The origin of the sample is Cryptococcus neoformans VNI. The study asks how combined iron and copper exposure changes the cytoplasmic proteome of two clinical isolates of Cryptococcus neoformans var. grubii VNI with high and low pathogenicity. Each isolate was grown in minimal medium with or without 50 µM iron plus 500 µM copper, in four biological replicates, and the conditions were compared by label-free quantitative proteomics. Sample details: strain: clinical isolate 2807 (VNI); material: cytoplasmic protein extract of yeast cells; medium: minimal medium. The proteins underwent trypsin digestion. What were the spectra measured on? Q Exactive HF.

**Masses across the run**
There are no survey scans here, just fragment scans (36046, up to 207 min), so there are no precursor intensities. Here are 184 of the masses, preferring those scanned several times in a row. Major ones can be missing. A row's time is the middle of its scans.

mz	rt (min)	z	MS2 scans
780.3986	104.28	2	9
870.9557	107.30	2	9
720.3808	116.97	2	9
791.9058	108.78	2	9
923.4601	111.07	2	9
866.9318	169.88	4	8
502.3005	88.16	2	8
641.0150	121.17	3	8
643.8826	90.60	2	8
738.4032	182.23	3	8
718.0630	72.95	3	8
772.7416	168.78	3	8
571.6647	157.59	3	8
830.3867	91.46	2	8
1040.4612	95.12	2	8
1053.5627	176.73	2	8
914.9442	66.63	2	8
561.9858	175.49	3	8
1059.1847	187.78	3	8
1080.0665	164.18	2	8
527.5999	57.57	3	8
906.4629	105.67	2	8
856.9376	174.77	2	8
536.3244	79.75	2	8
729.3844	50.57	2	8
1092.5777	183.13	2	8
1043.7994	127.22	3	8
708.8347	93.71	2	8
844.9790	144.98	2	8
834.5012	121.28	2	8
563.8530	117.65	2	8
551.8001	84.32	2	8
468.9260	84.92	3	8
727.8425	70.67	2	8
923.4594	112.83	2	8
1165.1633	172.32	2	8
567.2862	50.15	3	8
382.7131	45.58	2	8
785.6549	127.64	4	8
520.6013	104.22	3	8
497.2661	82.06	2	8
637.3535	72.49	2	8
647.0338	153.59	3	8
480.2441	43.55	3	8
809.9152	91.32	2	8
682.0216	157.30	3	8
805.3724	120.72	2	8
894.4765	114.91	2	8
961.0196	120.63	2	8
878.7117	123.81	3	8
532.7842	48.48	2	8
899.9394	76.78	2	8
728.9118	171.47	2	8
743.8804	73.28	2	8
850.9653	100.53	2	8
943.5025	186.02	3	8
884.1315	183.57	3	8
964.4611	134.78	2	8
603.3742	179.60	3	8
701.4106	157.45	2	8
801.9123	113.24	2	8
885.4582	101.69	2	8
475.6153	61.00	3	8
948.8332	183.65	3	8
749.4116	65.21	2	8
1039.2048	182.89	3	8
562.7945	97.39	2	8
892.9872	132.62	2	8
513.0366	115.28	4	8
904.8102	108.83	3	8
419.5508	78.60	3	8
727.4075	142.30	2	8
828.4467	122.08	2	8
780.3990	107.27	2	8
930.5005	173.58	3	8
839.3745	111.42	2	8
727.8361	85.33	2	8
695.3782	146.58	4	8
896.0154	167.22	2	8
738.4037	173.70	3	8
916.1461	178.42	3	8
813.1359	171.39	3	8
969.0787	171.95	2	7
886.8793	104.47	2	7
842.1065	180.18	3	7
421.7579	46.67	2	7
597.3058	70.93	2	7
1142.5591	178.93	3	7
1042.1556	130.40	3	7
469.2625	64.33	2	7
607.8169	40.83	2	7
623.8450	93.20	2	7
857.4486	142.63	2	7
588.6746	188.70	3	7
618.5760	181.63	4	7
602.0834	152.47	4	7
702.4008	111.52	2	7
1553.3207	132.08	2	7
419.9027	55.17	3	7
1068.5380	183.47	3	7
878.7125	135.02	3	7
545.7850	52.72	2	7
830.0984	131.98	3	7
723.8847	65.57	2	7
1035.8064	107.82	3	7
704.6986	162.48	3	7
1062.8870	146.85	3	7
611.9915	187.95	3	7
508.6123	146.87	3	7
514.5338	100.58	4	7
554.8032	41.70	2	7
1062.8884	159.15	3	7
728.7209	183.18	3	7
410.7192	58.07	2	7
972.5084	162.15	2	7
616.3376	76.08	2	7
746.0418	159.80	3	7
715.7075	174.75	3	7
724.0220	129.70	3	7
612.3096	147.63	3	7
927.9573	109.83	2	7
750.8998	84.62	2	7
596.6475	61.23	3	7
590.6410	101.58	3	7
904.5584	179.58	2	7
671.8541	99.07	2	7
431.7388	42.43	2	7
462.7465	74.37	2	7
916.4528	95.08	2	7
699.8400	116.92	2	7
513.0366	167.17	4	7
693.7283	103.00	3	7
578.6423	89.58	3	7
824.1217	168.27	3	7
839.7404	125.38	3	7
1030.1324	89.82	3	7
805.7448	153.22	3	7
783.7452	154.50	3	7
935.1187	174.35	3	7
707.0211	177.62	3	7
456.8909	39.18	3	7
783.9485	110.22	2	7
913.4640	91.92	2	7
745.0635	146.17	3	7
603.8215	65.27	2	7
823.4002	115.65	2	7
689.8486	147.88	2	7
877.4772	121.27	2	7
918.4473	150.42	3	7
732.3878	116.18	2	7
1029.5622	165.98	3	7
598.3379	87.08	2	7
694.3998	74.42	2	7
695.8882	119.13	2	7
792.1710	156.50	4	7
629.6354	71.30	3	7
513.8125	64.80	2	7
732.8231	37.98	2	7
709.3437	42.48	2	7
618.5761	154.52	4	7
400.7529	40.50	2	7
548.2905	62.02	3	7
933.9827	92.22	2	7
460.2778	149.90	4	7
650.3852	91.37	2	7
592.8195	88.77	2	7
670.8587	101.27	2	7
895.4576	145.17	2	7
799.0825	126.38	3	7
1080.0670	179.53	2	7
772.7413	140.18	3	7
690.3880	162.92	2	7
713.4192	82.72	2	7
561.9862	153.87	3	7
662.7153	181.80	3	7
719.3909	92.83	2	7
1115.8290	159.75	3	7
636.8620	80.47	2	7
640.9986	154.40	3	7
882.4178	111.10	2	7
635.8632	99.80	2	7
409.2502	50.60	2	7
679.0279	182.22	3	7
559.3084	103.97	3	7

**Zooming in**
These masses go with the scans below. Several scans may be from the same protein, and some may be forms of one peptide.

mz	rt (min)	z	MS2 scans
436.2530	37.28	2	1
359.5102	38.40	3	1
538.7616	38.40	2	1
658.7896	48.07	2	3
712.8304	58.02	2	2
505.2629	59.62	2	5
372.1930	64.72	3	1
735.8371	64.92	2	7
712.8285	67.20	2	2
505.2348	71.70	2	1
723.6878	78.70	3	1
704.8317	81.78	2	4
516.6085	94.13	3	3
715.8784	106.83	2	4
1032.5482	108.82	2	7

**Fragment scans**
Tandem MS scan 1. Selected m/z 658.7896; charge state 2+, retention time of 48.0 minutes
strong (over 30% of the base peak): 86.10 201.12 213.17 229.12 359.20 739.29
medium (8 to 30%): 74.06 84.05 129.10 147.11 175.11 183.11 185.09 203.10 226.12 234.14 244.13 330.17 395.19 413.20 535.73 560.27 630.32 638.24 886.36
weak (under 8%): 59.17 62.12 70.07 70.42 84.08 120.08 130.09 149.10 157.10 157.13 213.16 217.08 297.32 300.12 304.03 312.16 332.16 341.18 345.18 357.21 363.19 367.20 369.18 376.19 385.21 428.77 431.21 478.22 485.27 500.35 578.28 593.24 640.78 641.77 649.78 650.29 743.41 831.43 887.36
Proposed sequence: LDTTFTC[Carbamidomethyl]DESK
How sure: secure, 99%
Alternatives: -
Source protein: Fatty acid synthase subunit beta, fungi type (CNAG_02099, J9VVH4)
Fragment matches:
immonium L/I 86.10
b2 229.12
a2 201.12
y6 739.29
b4-18 413.20
internal TT 203.10
b3 330.17
immonium T 74.06
y2 234.14
y5 638.24
y7 886.36
internal TT-28 175.11
internal TT-18 185.09
y9-18^2+ 535.73
immonium E-18 84.05
y1 147.11
y1-18 129.10
b5-18 560.27
y4 478.22
precursor-18^2+ 649.78
immonium K-17 84.08
y10-18^2+ 593.24
immonium F 120.08
b4 431.21
b3-18 312.16
y3 363.19
internal DT 217.08
y1-17 130.09
y3-18 345.18
b5 578.28
Likely also present: DKLQSLGVDPSR, 2+, precursor 657.85. Ions: b2 244.13, b3 357.21, y3 359.20, b4 485.27, y6 630.32, y7 743.41

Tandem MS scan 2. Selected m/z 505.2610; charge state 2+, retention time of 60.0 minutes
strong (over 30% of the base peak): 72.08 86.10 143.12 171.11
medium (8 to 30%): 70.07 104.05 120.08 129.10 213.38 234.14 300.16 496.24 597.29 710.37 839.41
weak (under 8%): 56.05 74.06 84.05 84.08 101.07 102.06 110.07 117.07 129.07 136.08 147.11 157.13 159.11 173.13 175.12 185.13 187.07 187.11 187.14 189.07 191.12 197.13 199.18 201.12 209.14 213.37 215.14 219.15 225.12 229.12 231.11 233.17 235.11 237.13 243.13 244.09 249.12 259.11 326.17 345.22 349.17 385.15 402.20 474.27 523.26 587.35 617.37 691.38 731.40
Proposed sequence: AVELTFDSK
How sure: probable, 90%
Alternatives: -
Source protein: Fatty acid synthase subunit beta, fungi type (CNAG_02099, J9VVH4)
Fragment matches:
a2 143.12
b2 171.11
immonium L/I 86.10
immonium V 72.08
immonium F 120.08
y5 597.29
y7 839.41
b3 300.16
y2 234.14
y6 710.37
y1-18 129.10
y4 496.24
y3 349.17
y1 147.11
immonium E 102.06
internal VE-28 201.12
internal TF 249.12
internal LT-28 187.14
immonium K-17 84.08
internal LT 215.14
internal LT-18 197.13
internal VE 229.12
immonium T 74.06
internal TF-18 231.11
internal EL 243.13
immonium E-18 84.05
internal EL-18 225.12

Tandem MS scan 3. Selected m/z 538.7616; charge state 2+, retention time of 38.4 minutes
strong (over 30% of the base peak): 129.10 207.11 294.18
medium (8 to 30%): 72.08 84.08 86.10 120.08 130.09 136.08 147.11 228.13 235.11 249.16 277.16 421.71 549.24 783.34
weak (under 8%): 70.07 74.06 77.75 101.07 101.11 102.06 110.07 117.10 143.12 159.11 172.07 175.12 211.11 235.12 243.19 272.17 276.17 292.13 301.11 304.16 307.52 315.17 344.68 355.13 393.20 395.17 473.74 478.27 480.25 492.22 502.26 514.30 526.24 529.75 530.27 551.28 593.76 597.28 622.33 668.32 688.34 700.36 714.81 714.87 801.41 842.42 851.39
Proposed sequence: SFGPHAADFK
How sure: secure, 99%
Alternatives: -
Source protein: Fatty acid synthase subunit beta, fungi type (CNAG_02099, J9VVH4)
Fragment matches:
y2 294.18
y1-18 129.10
a2 207.11
y1 147.11
b8 783.34
immonium K-17 84.08
y8^2+ 421.71
b2 235.11
immonium F 120.08
y1-17 130.09
y2-17 277.16
y2-18 276.17
y7^2+ 393.20
immonium P 70.07
b3 292.13
y8 842.42
immonium K 101.11
b6 597.28
y5 551.28
b7 668.32
b5 526.24
immonium H 110.07
internal HAAD 395.17
internal PHAAD 492.22
precursor-18^2+ 529.75
y6 688.34
y6^2+ 344.68
internal PH 235.12
y4 480.25

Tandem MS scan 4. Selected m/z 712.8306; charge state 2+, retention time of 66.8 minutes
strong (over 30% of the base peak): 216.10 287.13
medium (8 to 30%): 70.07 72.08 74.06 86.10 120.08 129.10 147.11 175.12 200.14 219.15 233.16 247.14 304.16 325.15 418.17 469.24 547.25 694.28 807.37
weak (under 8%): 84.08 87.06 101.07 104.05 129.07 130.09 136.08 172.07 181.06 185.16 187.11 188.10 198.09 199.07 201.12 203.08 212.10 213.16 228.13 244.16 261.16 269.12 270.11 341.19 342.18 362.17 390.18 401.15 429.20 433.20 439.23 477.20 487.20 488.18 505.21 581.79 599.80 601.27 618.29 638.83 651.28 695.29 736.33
Proposed sequence: TNAMSLIM[Oxidation]NEER
How sure: secure, 99%
Alternatives: -
Source protein: Fatty acid synthase subunit beta, fungi type (CNAG_02099, J9VVH4)
Fragment matches:
b3 287.13
b2 216.10
immonium L/I 86.10
y5 694.28
y1 175.12
a1 74.06
y6 807.37
y4 547.25
b4 418.17
y2 304.16
a4 390.18
a2 188.10
b5 505.21
b3-17 270.11
b3-18 269.12
b6-17 601.27
b2-18 198.09
b6 618.29
b2-17 199.07
internal SL 201.12
b4-17 401.15
immonium M 104.05
y3 433.20
b5-17 488.18
immonium N 87.06
b5-18 487.20
internal AM 203.08

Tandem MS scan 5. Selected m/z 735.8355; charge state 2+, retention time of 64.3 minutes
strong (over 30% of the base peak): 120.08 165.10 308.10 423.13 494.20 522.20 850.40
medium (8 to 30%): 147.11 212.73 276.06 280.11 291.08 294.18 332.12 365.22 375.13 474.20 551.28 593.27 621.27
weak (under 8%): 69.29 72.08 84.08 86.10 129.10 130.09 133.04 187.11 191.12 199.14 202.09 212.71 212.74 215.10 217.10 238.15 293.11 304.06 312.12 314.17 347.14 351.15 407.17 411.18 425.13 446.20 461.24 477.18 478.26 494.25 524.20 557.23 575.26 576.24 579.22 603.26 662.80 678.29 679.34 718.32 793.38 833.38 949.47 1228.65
Proposed sequence: FC[Carbamidomethyl]DVVGNQGEAFK
How sure: secure, 99%
Alternatives: -
Source protein: Fatty acid synthase subunit beta, fungi type (CNAG_02099, J9VVH4)
Fragment matches:
b3 423.13
b2 308.10
b4 522.20
immonium F 120.08
a4 494.20
y8 850.40
y1 147.11
internal C[Carbamidomethyl]DV 375.13
b5 621.27
y3 365.22
a2 280.11
internal C[Carbamidomethyl]DVV 474.20
y2 294.18
y5 551.28
a5 593.27
internal C[Carbamidomethyl]D 276.06
y9 949.47
y1-18 129.10
y1-17 130.09
y6 679.34
y7 793.38
immonium V 72.08
immonium C(cam) 133.04
internal DVV 314.17
b5-18 603.26
immonium K-17 84.08
internal DV 215.10
y8-17 833.38
b6 678.29
internal VV 199.14
internal DV-28 187.11

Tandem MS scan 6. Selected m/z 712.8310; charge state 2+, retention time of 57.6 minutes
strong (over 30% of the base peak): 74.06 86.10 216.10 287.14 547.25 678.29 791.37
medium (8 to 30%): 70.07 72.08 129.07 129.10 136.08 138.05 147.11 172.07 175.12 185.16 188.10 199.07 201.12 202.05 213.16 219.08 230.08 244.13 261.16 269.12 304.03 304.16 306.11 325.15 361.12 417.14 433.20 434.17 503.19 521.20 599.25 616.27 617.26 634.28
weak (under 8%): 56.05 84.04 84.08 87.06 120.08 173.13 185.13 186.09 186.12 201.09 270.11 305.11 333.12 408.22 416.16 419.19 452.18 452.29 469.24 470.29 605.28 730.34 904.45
The same precursor as scan 4, but 9 min earlier. A modification may sit on another residue here, which would move the fragments between the two sites. Recurring here: that scan's b2, b3, y1, y2, y3 and y4.
Proposed sequence: TNAM[Oxidation]SLIMNEER
How sure: secure, 99%
Alternatives: -
Source protein: Fatty acid synthase subunit beta, fungi type (CNAG_02099, J9VVH4)
Fragment matches:
b2 216.10
b3 287.14
y5 678.29
a1 74.06
y4 547.25
y6 791.37
immonium L/I 86.10
b4 434.17
y1 175.12
y2 304.16
internal AM[Oxidation] 219.08
y3 433.20
b6-17 617.26
b6 634.28
b3-18 269.12
b6-18 616.27
b5 521.20
b4-17 417.14
b5-18 503.19
a2 188.10
internal AM[Oxidation]S 306.11
b2-17 199.07
internal SL 201.12
b3-17 270.11
internal AM[Oxidation]SL 419.19
internal NAM[Oxidation] 333.12
y10^2+ 605.28
b7-17 730.34
y7 904.45
b4-18 416.16
immonium N 87.06
immonium E-18 84.04
internal NA 186.09
internal SL-28 173.13

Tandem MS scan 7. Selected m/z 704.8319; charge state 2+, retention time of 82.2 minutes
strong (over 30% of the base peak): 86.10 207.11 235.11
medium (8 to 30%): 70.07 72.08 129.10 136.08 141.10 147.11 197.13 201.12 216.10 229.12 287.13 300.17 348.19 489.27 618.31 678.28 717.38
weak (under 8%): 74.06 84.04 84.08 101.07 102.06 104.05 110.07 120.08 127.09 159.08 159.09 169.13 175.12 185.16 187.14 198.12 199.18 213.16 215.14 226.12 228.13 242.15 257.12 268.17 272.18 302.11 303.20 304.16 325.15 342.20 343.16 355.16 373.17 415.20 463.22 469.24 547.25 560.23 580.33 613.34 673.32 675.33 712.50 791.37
Against scan 4, this peptide measures about 16.00 Da lighter. Shared peaks include that scan's b2, b3, y1, y2 and y4. Shifted by that mass: scan 4's y5 to 678.28, y6 to 791.37.
Proposed sequence: TNAMSLIMNEER
How sure: secure, 99%
Alternatives: -
Source protein: Fatty acid synthase subunit beta, fungi type (CNAG_02099, J9VVH4)
Fragment matches:
immonium L/I 86.10
b3 287.13
b2 216.10
y5 678.28
a1 74.06
y4 547.25
y1 175.12
y6 791.37
immonium E-18 84.04
immonium E 102.06
y2 304.16
y3-18 415.20
immonium M 104.05
Likely also present: AYLDNLVEGEGVK, 2+, precursor 703.86. Ions: y1 147.11, b2 235.11, y3 303.20, b3 348.19, b4 463.22, y5 489.27, y6 618.31, y7 717.38

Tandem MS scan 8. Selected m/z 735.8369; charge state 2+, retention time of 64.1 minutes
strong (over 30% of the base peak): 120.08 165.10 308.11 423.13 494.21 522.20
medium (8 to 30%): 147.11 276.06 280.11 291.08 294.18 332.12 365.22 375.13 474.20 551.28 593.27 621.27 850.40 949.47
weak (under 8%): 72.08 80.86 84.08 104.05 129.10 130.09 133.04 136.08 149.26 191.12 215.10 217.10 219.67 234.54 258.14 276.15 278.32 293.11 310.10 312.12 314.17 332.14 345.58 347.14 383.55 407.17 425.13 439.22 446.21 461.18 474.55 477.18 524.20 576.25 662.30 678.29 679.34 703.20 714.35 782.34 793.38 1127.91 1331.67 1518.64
The same precursor as scan 5 and at about the same time. Shared peaks include scan 5's y1, y2, y3, y5, y6, y7, y8 and y9.
Proposed sequence: FC[Carbamidomethyl]DVVGNQGEAFK
How sure: secure, 99%
Alternatives: -
Source protein: Fatty acid synthase subunit beta, fungi type (CNAG_02099, J9VVH4)
Fragment matches:
b3 423.13
b2 308.11
immonium F 120.08
b4 522.20
a4 494.21
y8 850.40
y1 147.11
a2 280.11
y3 365.22
internal C[Carbamidomethyl]DV 375.13
b5 621.27
y5 551.28
internal C[Carbamidomethyl]DVV 474.20
internal C[Carbamidomethyl]D 276.06
y2 294.18
a5 593.27
y9 949.47
y6 679.34
y1-18 129.10
internal DVV 314.17
y12^2+ 662.30
y7 793.38
immonium V 72.08
immonium C(cam) 133.04
y1-17 130.09
immonium K-17 84.08
internal DV 215.10
b6 678.29

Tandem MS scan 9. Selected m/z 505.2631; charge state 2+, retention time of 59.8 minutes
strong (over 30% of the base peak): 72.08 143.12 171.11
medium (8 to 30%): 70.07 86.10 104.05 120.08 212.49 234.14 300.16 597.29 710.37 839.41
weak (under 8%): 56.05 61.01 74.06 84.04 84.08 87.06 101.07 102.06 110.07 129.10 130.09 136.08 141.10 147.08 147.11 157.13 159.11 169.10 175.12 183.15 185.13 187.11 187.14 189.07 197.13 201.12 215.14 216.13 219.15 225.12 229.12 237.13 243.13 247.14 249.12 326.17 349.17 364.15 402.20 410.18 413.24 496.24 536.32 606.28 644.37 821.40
Same precursor as scan 2 and at about the same time. Shared peaks include that scan's b3, y1, y2, y3, y4, y5, y6 and y7.
Proposed sequence: AVELTFDSK
How sure: secure, 99%
Alternatives: -
Source protein: Fatty acid synthase subunit beta, fungi type (CNAG_02099, J9VVH4)
Fragment matches:
a2 143.12
b2 171.11
immonium V 72.08
immonium L/I 86.10
y5 597.29
y2 234.14
b3 300.16
y7 839.41
y6 710.37
immonium F 120.08
y4 496.24
y3 349.17
internal VE-28 201.12
internal LT 215.14
y1-18 129.10
y1 147.11
immonium T 74.06
immonium E 102.06
internal VE 229.12
internal LT-18 197.13
immonium K-17 84.08
internal LT-28 187.14
internal EL-18 225.12
internal TFD 364.15
internal EL 243.13
y1-17 130.09
y7-18 821.40
y2-18 216.13
internal TF 249.12
b4 413.24
immonium E-18 84.04

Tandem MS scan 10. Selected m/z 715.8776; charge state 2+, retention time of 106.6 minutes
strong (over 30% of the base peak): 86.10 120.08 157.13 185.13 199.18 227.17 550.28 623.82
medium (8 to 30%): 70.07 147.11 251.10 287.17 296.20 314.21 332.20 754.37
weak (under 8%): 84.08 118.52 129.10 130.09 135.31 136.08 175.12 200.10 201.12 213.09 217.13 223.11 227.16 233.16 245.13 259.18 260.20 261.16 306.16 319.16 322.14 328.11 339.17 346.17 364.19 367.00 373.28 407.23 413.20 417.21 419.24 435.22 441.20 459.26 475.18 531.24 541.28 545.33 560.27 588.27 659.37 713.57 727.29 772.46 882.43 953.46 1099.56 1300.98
Proposed sequence: AIFPDDINGDLLK
How sure: secure, 99%
Alternatives: -
Source protein: Fatty acid synthase subunit beta, fungi type (CNAG_02099, J9VVH4)
Fragment matches:
b2 185.13
immonium F 120.08
immonium L/I 86.10
a2 157.13
y10^2+ 550.28
y11^2+ 623.82
b3 332.20
immonium P 70.07
y1 147.11
b7-18 754.37
y3 373.28
y6 659.37
internal PD 213.09
y2 260.20
internal FP-28 217.13
internal FP 245.13
internal PDD 328.11
internal PDDI 441.20
internal FPDD 475.18
y5 545.33
y10 1099.56
y1-17 130.09
y1-18 129.10
y10-18^2+ 541.28
internal IF-28 233.16
y7 772.46
internal IF 261.16
immonium K-17 84.08
Likely also present: IISYAQGFMLMR, 2+, precursor 715.37. Ions: y1 175.12, b2 227.17, y2 306.16, b3 314.21, y3 419.24, y7 882.43, y8 953.46

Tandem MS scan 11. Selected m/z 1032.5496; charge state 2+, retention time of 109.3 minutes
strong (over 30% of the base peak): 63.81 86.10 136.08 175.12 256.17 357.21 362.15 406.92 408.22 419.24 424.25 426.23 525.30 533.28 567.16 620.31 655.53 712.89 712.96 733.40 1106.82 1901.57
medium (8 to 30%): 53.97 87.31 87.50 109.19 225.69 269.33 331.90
Proposed sequence: AALTSVNVVQGAGYISNPFR
How sure: probable, 90%
Alternatives: -
Source protein: Fatty acid synthase subunit beta, fungi type (CNAG_02099, J9VVH4)
Fragment matches:
y3 419.24
y5 620.31
immonium L/I 86.10
b6-18 525.30
b5-18 426.23
y6 733.40
y4 533.28
b4 357.21
y1 175.12
immonium Y 136.08
b3 256.17

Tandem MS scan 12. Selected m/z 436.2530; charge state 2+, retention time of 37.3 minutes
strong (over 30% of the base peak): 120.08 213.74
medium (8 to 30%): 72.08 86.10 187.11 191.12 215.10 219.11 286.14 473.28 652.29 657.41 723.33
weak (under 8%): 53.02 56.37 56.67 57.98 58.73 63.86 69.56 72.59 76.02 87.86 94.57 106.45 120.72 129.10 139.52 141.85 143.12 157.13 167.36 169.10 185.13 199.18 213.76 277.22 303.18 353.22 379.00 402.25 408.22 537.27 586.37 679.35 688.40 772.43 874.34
Proposed sequence: VDALAVQR
How sure: secure, 99%
Alternatives: -
Source protein: Fatty acid synthase subunit beta, fungi type (CNAG_02099, J9VVH4)
Fragment matches:
immonium V 72.08
b2 215.10
y4 473.28
b3 286.14
y6 657.41
immonium L/I 86.10
a2 187.11
y3 402.25
y7 772.43
y5 586.37
y2 303.18
Likely also present: FADENFK, 2+, precursor 435.70. Ions: b2 219.11, y3 408.22, y4 537.27, y5 652.29, y6 723.33

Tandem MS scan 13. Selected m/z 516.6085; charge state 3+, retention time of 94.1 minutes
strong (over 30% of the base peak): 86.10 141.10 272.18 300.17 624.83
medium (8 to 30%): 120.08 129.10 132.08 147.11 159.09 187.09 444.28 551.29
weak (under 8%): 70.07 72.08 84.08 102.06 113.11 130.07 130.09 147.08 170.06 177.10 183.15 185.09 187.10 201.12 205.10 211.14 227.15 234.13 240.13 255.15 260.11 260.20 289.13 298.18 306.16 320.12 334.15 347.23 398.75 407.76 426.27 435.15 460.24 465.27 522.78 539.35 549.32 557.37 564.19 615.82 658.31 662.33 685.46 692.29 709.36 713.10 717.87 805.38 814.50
Proposed sequence: LWFGDDEKLPSLK
How sure: secure, 99%
Alternatives: -
Source protein: Fatty acid synthase subunit beta, fungi type (CNAG_02099, J9VVH4)
Fragment matches:
immonium L/I 86.10
y11^2+ 624.83
a2 272.18
b2 300.17
y4 444.28
y1 147.11
immonium F 120.08
y1-18 129.10
immonium W 159.09
y10^2+ 551.29
internal WF-28 306.16
y5 557.37
y12^2+ 717.87
y1-17 130.09
internal FGDD 435.15
immonium K-17 84.08
immonium P 70.07
y7-18^2+ 398.75
internal FG 205.10
internal WF 334.15
y6 685.46
y2 260.20
internal FGD 320.12
y8^2+ 465.27
y3 347.23
internal FG-28 177.10
y9^2+ 522.78
y7^2+ 407.76
internal PS 185.09
internal LP-28 183.15
immonium E 102.06
y7 814.50
y11-18^2+ 615.82
y12-17^2+ 709.36
y4-18 426.27
internal LPS 298.18
internal LP 211.14
y5-18 539.35
internal SL 201.12

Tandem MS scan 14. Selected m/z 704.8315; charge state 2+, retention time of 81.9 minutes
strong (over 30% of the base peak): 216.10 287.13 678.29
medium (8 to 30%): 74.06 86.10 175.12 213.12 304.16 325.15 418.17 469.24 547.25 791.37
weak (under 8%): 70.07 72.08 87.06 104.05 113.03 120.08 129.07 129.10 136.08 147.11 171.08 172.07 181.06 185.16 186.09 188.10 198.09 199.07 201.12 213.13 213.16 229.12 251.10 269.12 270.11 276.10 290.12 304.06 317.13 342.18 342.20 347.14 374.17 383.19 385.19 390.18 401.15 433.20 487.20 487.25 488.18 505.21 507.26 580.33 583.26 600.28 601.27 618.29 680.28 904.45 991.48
The same precursor as scan 7 and at about the same time. Shared peaks include that scan's b2, b3, y1, y2, y4, y5 and y6.
Proposed sequence: TNAMSLIMNEER
How sure: secure, 99%
Alternatives: -
Source protein: Fatty acid synthase subunit beta, fungi type (CNAG_02099, J9VVH4)
Fragment matches:
b3 287.13
b2 216.10
y5 678.29
y4 547.25
y6 791.37
a1 74.06
immonium L/I 86.10
y1 175.12
b4 418.17
y2 304.16
b6 618.29
immonium M 104.05
b6-18 600.28
a4 390.18
b5 505.21
y3 433.20
b2-17 199.07
b3-18 269.12
internal SL 201.12
b3-17 270.11
y8 991.48
a2 188.10
internal NA 186.09
y7 904.45
b5-18 487.20
b6-17 601.27
b5-17 488.18
internal AMS 290.12
immonium N 87.06
b2-18 198.09
b4-17 401.15
internal NAM 317.13

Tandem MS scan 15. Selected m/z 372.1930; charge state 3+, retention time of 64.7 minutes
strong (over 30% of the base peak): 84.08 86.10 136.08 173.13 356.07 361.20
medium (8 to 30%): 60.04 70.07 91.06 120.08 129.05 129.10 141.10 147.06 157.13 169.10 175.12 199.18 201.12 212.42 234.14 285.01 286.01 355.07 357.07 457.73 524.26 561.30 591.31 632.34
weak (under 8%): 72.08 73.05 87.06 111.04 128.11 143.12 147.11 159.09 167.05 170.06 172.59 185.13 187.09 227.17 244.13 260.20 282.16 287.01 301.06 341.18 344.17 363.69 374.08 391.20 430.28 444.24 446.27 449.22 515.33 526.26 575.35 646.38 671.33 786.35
Proposed sequence: SIKDFYWR
How sure: secure, 99%
Alternatives: -
Source protein: Fatty acid synthase subunit beta, fungi type (CNAG_02099, J9VVH4)
Fragment matches:
immonium L/I 86.10
y2 361.20
immonium Y 136.08
a2 173.13
immonium K-17 84.08
immonium F 120.08
y1 175.12
a1 60.04
y3 524.26
y6^2+ 457.73
b2 201.12
b5 591.31
immonium W 159.09
b4 444.24
internal KDF 391.20
y5 786.35
y2-17 344.17
y6-17^2+ 449.22
y4 671.33
internal KD 244.13
y2-17^2+ 172.59

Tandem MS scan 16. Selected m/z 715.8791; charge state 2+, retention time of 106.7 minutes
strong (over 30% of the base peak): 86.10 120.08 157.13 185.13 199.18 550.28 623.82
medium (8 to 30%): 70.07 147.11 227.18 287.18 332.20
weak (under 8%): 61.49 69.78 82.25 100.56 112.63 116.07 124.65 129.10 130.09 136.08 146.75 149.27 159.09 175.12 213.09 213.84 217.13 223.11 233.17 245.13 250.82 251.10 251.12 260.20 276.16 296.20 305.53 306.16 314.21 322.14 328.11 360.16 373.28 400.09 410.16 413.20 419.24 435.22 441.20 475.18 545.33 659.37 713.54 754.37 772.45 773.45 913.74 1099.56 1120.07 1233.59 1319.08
Same precursor as scan 10 and at about the same time. Recurring here: that scan's y2, y3, y5, y6, y7, y10, y10^2+ and y11^2+.
Proposed sequence: AIFPDDINGDLLK
How sure: secure, 99%
Alternatives: -
Source protein: Fatty acid synthase subunit beta, fungi type (CNAG_02099, J9VVH4)
Fragment matches:
b2 185.13
immonium F 120.08
a2 157.13
y11^2+ 623.82
immonium L/I 86.10
y10^2+ 550.28
internal LL-28 199.18
b3 332.20
internal LL 227.18
immonium P 70.07
y1 147.11
y6 659.37
internal PDD 328.11
y3 373.28
b7-18 754.37
internal PD 213.09
y5 545.33
internal FP-28 217.13
internal FPD 360.16
internal FPDD 475.18
y2 260.20
internal FP 245.13
y10 1099.56
y7 772.45
y1-18 129.10
internal PDDI 441.20
y1-17 130.09

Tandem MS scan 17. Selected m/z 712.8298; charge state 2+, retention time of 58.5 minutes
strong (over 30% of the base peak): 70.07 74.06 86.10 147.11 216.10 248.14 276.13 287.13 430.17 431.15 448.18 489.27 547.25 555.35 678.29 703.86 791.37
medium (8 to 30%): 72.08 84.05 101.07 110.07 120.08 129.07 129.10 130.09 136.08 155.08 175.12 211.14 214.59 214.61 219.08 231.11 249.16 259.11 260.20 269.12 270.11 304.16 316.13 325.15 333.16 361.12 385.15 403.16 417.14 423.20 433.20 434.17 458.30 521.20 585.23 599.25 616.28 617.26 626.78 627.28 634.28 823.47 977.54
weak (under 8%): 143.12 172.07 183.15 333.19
Same precursor as scan 4, but 8 min earlier. A modification may sit on another residue here, which would move the fragments between the two sites. Recurring here: that scan's b2, b3, y1, y2, y3 and y4.
Proposed sequence: TNAM[Oxidation]SLIMNEER
How sure: secure, 99%
Alternatives: -
Source protein: Fatty acid synthase subunit beta, fungi type (CNAG_02099, J9VVH4)
Fragment matches:
b2 216.10
y5 678.29
b3 287.13
a1 74.06
immonium L/I 86.10
y4 547.25
y6 791.37
b4 434.17
y2 304.16
y1 175.12
b3-18 269.12
y3 433.20
b6 634.28
b3-17 270.11
b5 521.20
b6-18 616.28
immonium E-18 84.05
b6-17 617.26
b4-17 417.14

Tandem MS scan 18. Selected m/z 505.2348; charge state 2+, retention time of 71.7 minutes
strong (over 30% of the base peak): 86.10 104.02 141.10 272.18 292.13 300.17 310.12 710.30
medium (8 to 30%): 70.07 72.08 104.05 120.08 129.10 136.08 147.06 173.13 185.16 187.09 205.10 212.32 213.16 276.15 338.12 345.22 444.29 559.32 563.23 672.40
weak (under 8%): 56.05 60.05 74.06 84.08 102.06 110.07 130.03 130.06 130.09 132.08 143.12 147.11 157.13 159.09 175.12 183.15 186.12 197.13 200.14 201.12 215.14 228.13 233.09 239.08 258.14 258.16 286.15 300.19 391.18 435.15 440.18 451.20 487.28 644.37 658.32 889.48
Relative to scan 13, this peptide measures about 538.35 Da lighter. The peaks in common include that scan's b2 and y1. Shifted by that mass: that scan's y7 to 276.15 (y2 here).
Proposed sequence: LWFGDDEK
How sure: secure, 99%
Alternatives: -
Source protein: Fatty acid synthase subunit beta, fungi type (CNAG_02099, J9VVH4)
Fragment matches:
immonium L/I 86.10
y6 710.30
b2 300.17
a2 272.18
y5 563.23
y1-18 129.10
immonium F 120.08
y2 276.15
immonium W 159.09
y1 147.11
y2-18 258.14
immonium K-17 84.08
y3 391.18
internal FGDD 435.15
y1-17 130.09
y7-17^2+ 440.18
immonium E 102.06

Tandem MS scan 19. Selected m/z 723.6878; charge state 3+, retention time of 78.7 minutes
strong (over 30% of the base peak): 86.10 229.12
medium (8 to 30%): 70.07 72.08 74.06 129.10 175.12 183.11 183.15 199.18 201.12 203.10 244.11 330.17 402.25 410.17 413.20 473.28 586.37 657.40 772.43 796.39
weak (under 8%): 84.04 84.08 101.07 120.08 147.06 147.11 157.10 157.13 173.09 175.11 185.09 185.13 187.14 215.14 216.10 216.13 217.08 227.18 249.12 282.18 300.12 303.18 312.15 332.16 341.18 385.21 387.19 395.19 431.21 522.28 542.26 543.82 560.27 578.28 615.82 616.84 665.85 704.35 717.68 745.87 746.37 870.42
Relative to scan 1, this peptide measures about 852.48 Da heavier. The peaks in common include that scan's b2, b3, b4 and b5.
Proposed sequence: LDTTFTC[Carbamidomethyl]DESKVDALAVQR
How sure: secure, 99%
Alternatives: -
Source protein: Fatty acid synthase subunit beta, fungi type (CNAG_02099, J9VVH4)
Fragment matches:
immonium L/I 86.10
b2 229.12
a2 201.12
b4-18 413.20
y4 473.28
b3 330.17
immonium V 72.08
y3 402.25
immonium T 74.06
y14^2+ 796.39
y6 657.40
internal TT 203.10
y5 586.37
y1 175.12
y7 772.43
internal TT-18 185.09
immonium F 120.08
y13^2+ 13C 746.37
internal TT-28 175.11
b3-18 312.15
y13^2+ 745.87
immonium E-18 84.04
y2 303.18
b4 431.21
internal AL-28 157.13
internal DT 217.08
y10^2+ 543.82
b5 578.28
immonium K-17 84.08
internal SK 216.13
b5-18 560.27
precursor-18^3+ 717.68
internal AL 185.13
internal TF 249.12
immonium Q 101.07
y12^2+ 665.85

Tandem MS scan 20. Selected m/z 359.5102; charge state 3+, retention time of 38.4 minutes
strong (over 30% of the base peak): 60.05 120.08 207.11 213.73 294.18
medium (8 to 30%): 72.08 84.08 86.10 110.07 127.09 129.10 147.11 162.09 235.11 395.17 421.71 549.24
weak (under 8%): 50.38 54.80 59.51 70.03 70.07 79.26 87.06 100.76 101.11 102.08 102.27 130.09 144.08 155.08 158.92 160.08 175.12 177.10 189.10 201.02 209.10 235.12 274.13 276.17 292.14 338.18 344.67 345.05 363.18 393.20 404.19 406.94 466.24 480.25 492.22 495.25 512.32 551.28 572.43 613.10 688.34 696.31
The same neutral mass as scan 3, at another charge and at about the same time. Shared peaks include scan 3's y1, y2, y4, y5, y6, y6^2+, y7^2+ and y8^2+.
Proposed sequence: SFGPHAADFK
How sure: secure, 99%
Alternatives: -
Source protein: Fatty acid synthase subunit beta, fungi type (CNAG_02099, J9VVH4)
Fragment matches:
a2 207.11
y2 294.18
immonium F 120.08
a1 60.05
y1-18 129.10
y1 147.11
immonium K-17 84.08
internal HAAD 395.17
y8^2+ 421.71
immonium H 110.07
internal GP-28 127.09
b2 235.11
internal GPH 292.14
y5 551.28
y1-17 130.09
immonium P 70.07
y2-18 276.17
internal HA 209.10
y6^2+ 344.67
internal GP 155.08
internal GPHA 363.18
y7^2+ 393.20
internal PHAAD 492.22
y6 688.34
y4 480.25
y9^2+ 495.25
internal PH 235.12
immonium K 101.11

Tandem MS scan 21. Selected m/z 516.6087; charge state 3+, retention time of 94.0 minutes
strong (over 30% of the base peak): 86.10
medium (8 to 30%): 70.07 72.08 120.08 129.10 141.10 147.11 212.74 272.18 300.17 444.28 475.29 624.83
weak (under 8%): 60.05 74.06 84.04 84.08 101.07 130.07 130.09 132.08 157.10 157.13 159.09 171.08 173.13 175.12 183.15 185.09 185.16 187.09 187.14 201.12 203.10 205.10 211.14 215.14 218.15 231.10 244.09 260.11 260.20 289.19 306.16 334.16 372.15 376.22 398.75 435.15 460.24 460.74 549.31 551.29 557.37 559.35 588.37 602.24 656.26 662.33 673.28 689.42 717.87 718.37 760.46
The same precursor as scan 13 and at about the same time. Shared peaks include that scan's b2, y1, y2, y4, y5, y10^2+, y11^2+ and y12^2+.
Proposed sequence: LWFGDDEKLPSLK
How sure: secure, 99%
Alternatives: -
Source protein: Fatty acid synthase subunit beta, fungi type (CNAG_02099, J9VVH4)
Fragment matches:
immonium L/I 86.10
a2 272.18
y11^2+ 624.83
b2 300.17
y4 444.28
immonium P 70.07
y1 147.11
immonium F 120.08
y1-18 129.10
immonium W 159.09
y1^2+ 74.06
y10^2+ 551.29
immonium E-18 84.04
internal LP-28 183.15
immonium K-17 84.08
y1-17 130.09
internal WF-28 306.16
internal PS 185.09
y5 557.37
y2 260.20
internal LP 211.14
internal SL 201.12
y12^2+ 13C 718.37
y12^2+ 717.87
immonium S 60.05
y7-18^2+ 398.75
internal FGDD 435.15
internal SL-28 173.13
internal WF 334.16
internal FG 205.10
internal PS-28 157.10

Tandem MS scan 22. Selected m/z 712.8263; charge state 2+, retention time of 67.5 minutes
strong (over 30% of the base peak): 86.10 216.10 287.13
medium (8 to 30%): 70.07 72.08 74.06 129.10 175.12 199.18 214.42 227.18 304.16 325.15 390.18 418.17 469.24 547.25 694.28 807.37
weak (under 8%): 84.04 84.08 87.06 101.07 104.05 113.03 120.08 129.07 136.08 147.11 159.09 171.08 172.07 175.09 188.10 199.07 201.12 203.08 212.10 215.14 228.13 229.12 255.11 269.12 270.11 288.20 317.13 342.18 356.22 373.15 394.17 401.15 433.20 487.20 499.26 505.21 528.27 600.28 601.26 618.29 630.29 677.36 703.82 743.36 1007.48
Same precursor as scan 17, but 9 min later. A modification may sit on another residue here, which would move the fragments between the two sites. The peaks in common include that scan's b2, b3, y1, y2, y3 and y4.
Proposed sequence: TNAMSLIM[Oxidation]NEER
How sure: secure, 99%
Alternatives: -
Source protein: Fatty acid synthase subunit beta, fungi type (CNAG_02099, J9VVH4)
Fragment matches:
b3 287.13
b2 216.10
immonium L/I 86.10
internal LI-28 199.18
internal LI 227.18
a1 74.06
y5 694.28
y6 807.37
y1 175.12
y4 547.25
b4 418.17
y2 304.16
a4 390.18
b2-17 199.07
b6-18 600.28
a2 188.10
b6-17 601.26
internal SL 201.12
y3 433.20
immonium N 87.06
immonium M 104.05
b5-18 487.20
b3-17 270.11
y8 1007.48
b5 505.21
b3-18 269.12
b6 618.29
internal AM-28 175.09
precursor-18^2+ 703.82
internal AM 203.08
immonium E-18 84.04
internal NAM 317.13
b4-17 401.15
y5-64 630.29
y6-64 743.36

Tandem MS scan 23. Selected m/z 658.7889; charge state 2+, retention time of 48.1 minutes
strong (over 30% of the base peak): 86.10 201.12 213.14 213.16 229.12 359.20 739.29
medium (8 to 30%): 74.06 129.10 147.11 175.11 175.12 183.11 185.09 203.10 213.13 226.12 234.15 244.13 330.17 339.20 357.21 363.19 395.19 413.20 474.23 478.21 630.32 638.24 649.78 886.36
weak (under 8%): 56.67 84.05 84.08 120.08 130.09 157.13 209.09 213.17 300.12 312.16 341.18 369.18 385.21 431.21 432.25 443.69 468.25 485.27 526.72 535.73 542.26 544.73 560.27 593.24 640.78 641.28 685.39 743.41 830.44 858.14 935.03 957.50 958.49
The same precursor as scan 1 and at about the same time. Shared peaks include that scan's b4, y1, y2, y3, y4, y5, y6 and y7.
Proposed sequence: LDTTFTC[Carbamidomethyl]DESK
How sure: secure, 99%
Alternatives: -
Source protein: Fatty acid synthase subunit beta, fungi type (CNAG_02099, J9VVH4)
Fragment matches:
immonium L/I 86.10
b2 229.12
a2 201.12
y6 739.29
b4-18 413.20
b3 330.17
y2 234.15
immonium T 74.06
internal TT 203.10
y1-18 129.10
y7 886.36
y5 638.24
internal TT-28 175.11
y1 147.11
internal TT-18 185.09
precursor-18^2+ 649.78
y4 478.21
y3 363.19
immonium E-18 84.05
b3-18 312.16
immonium K-17 84.08
y1-17 130.09
immonium F 120.08
b5-18 560.27
y7^2+ 443.69
b4 431.21
y9-18^2+ 535.73
y10-18^2+ 593.24
y9^2+ 544.73
Likely also present: DKLQSLGVDPSR, 2+, precursor 657.85. Ions: y1 175.12, b2 244.13, b3 357.21, y3 359.20, y4 474.23, b4 485.27, y6 630.32, b6 685.39, y7 743.41, y8 830.44, y9 958.49

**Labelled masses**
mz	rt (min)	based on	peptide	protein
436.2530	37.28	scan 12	VDALAVQR	Fatty acid synthase subunit beta, fungi type (J9VVH4)
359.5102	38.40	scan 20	SFGPHAADFK	Fatty acid synthase subunit beta, fungi type (J9VVH4)
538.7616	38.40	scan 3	SFGPHAADFK	Fatty acid synthase subunit beta, fungi type (J9VVH4)
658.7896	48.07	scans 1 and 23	LDTTFTC[Carbamidomethyl]DESK	Fatty acid synthase subunit beta, fungi type (J9VVH4)
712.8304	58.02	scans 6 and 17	TNAM[Oxidation]SLIMNEER	Fatty acid synthase subunit beta, fungi type (J9VVH4)
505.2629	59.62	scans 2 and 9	AVELTFDSK	Fatty acid synthase subunit beta, fungi type (J9VVH4)
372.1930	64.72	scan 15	SIKDFYWR	Fatty acid synthase subunit beta, fungi type (J9VVH4)
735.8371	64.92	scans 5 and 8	FC[Carbamidomethyl]DVVGNQGEAFK	Fatty acid synthase subunit beta, fungi type (J9VVH4)
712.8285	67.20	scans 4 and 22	TNAMSLIM[Oxidation]NEER	Fatty acid synthase subunit beta, fungi type (J9VVH4)
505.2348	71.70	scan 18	LWFGDDEK	Fatty acid synthase subunit beta, fungi type (J9VVH4)
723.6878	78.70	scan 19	LDTTFTC[Carbamidomethyl]DESKVDALAVQR	Fatty acid synthase subunit beta, fungi type (J9VVH4)
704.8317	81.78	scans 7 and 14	TNAMSLIMNEER	Fatty acid synthase subunit beta, fungi type (J9VVH4)
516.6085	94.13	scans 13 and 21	LWFGDDEKLPSLK	Fatty acid synthase subunit beta, fungi type (J9VVH4)
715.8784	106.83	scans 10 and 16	AIFPDDINGDLLK	Fatty acid synthase subunit beta, fungi type (J9VVH4)
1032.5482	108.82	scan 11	AALTSVNVVQGAGYISNPFR	Fatty acid synthase subunit beta, fungi type (J9VVH4)

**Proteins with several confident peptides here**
- Scans 1, 2, 3, 4, 5, 6, 7, 8, 9, 10, 11, 12, 13, 14, 15, 16, 17, 18, 19, 20, 21, 22 and 23: 12 peptides of Fatty acid synthase subunit beta, fungi type (CNAG_02099, J9VVH4). These scans cover residues 1168-1187, 1218-1248, 1280-1332 and 1357-1369 of its 2514 residues.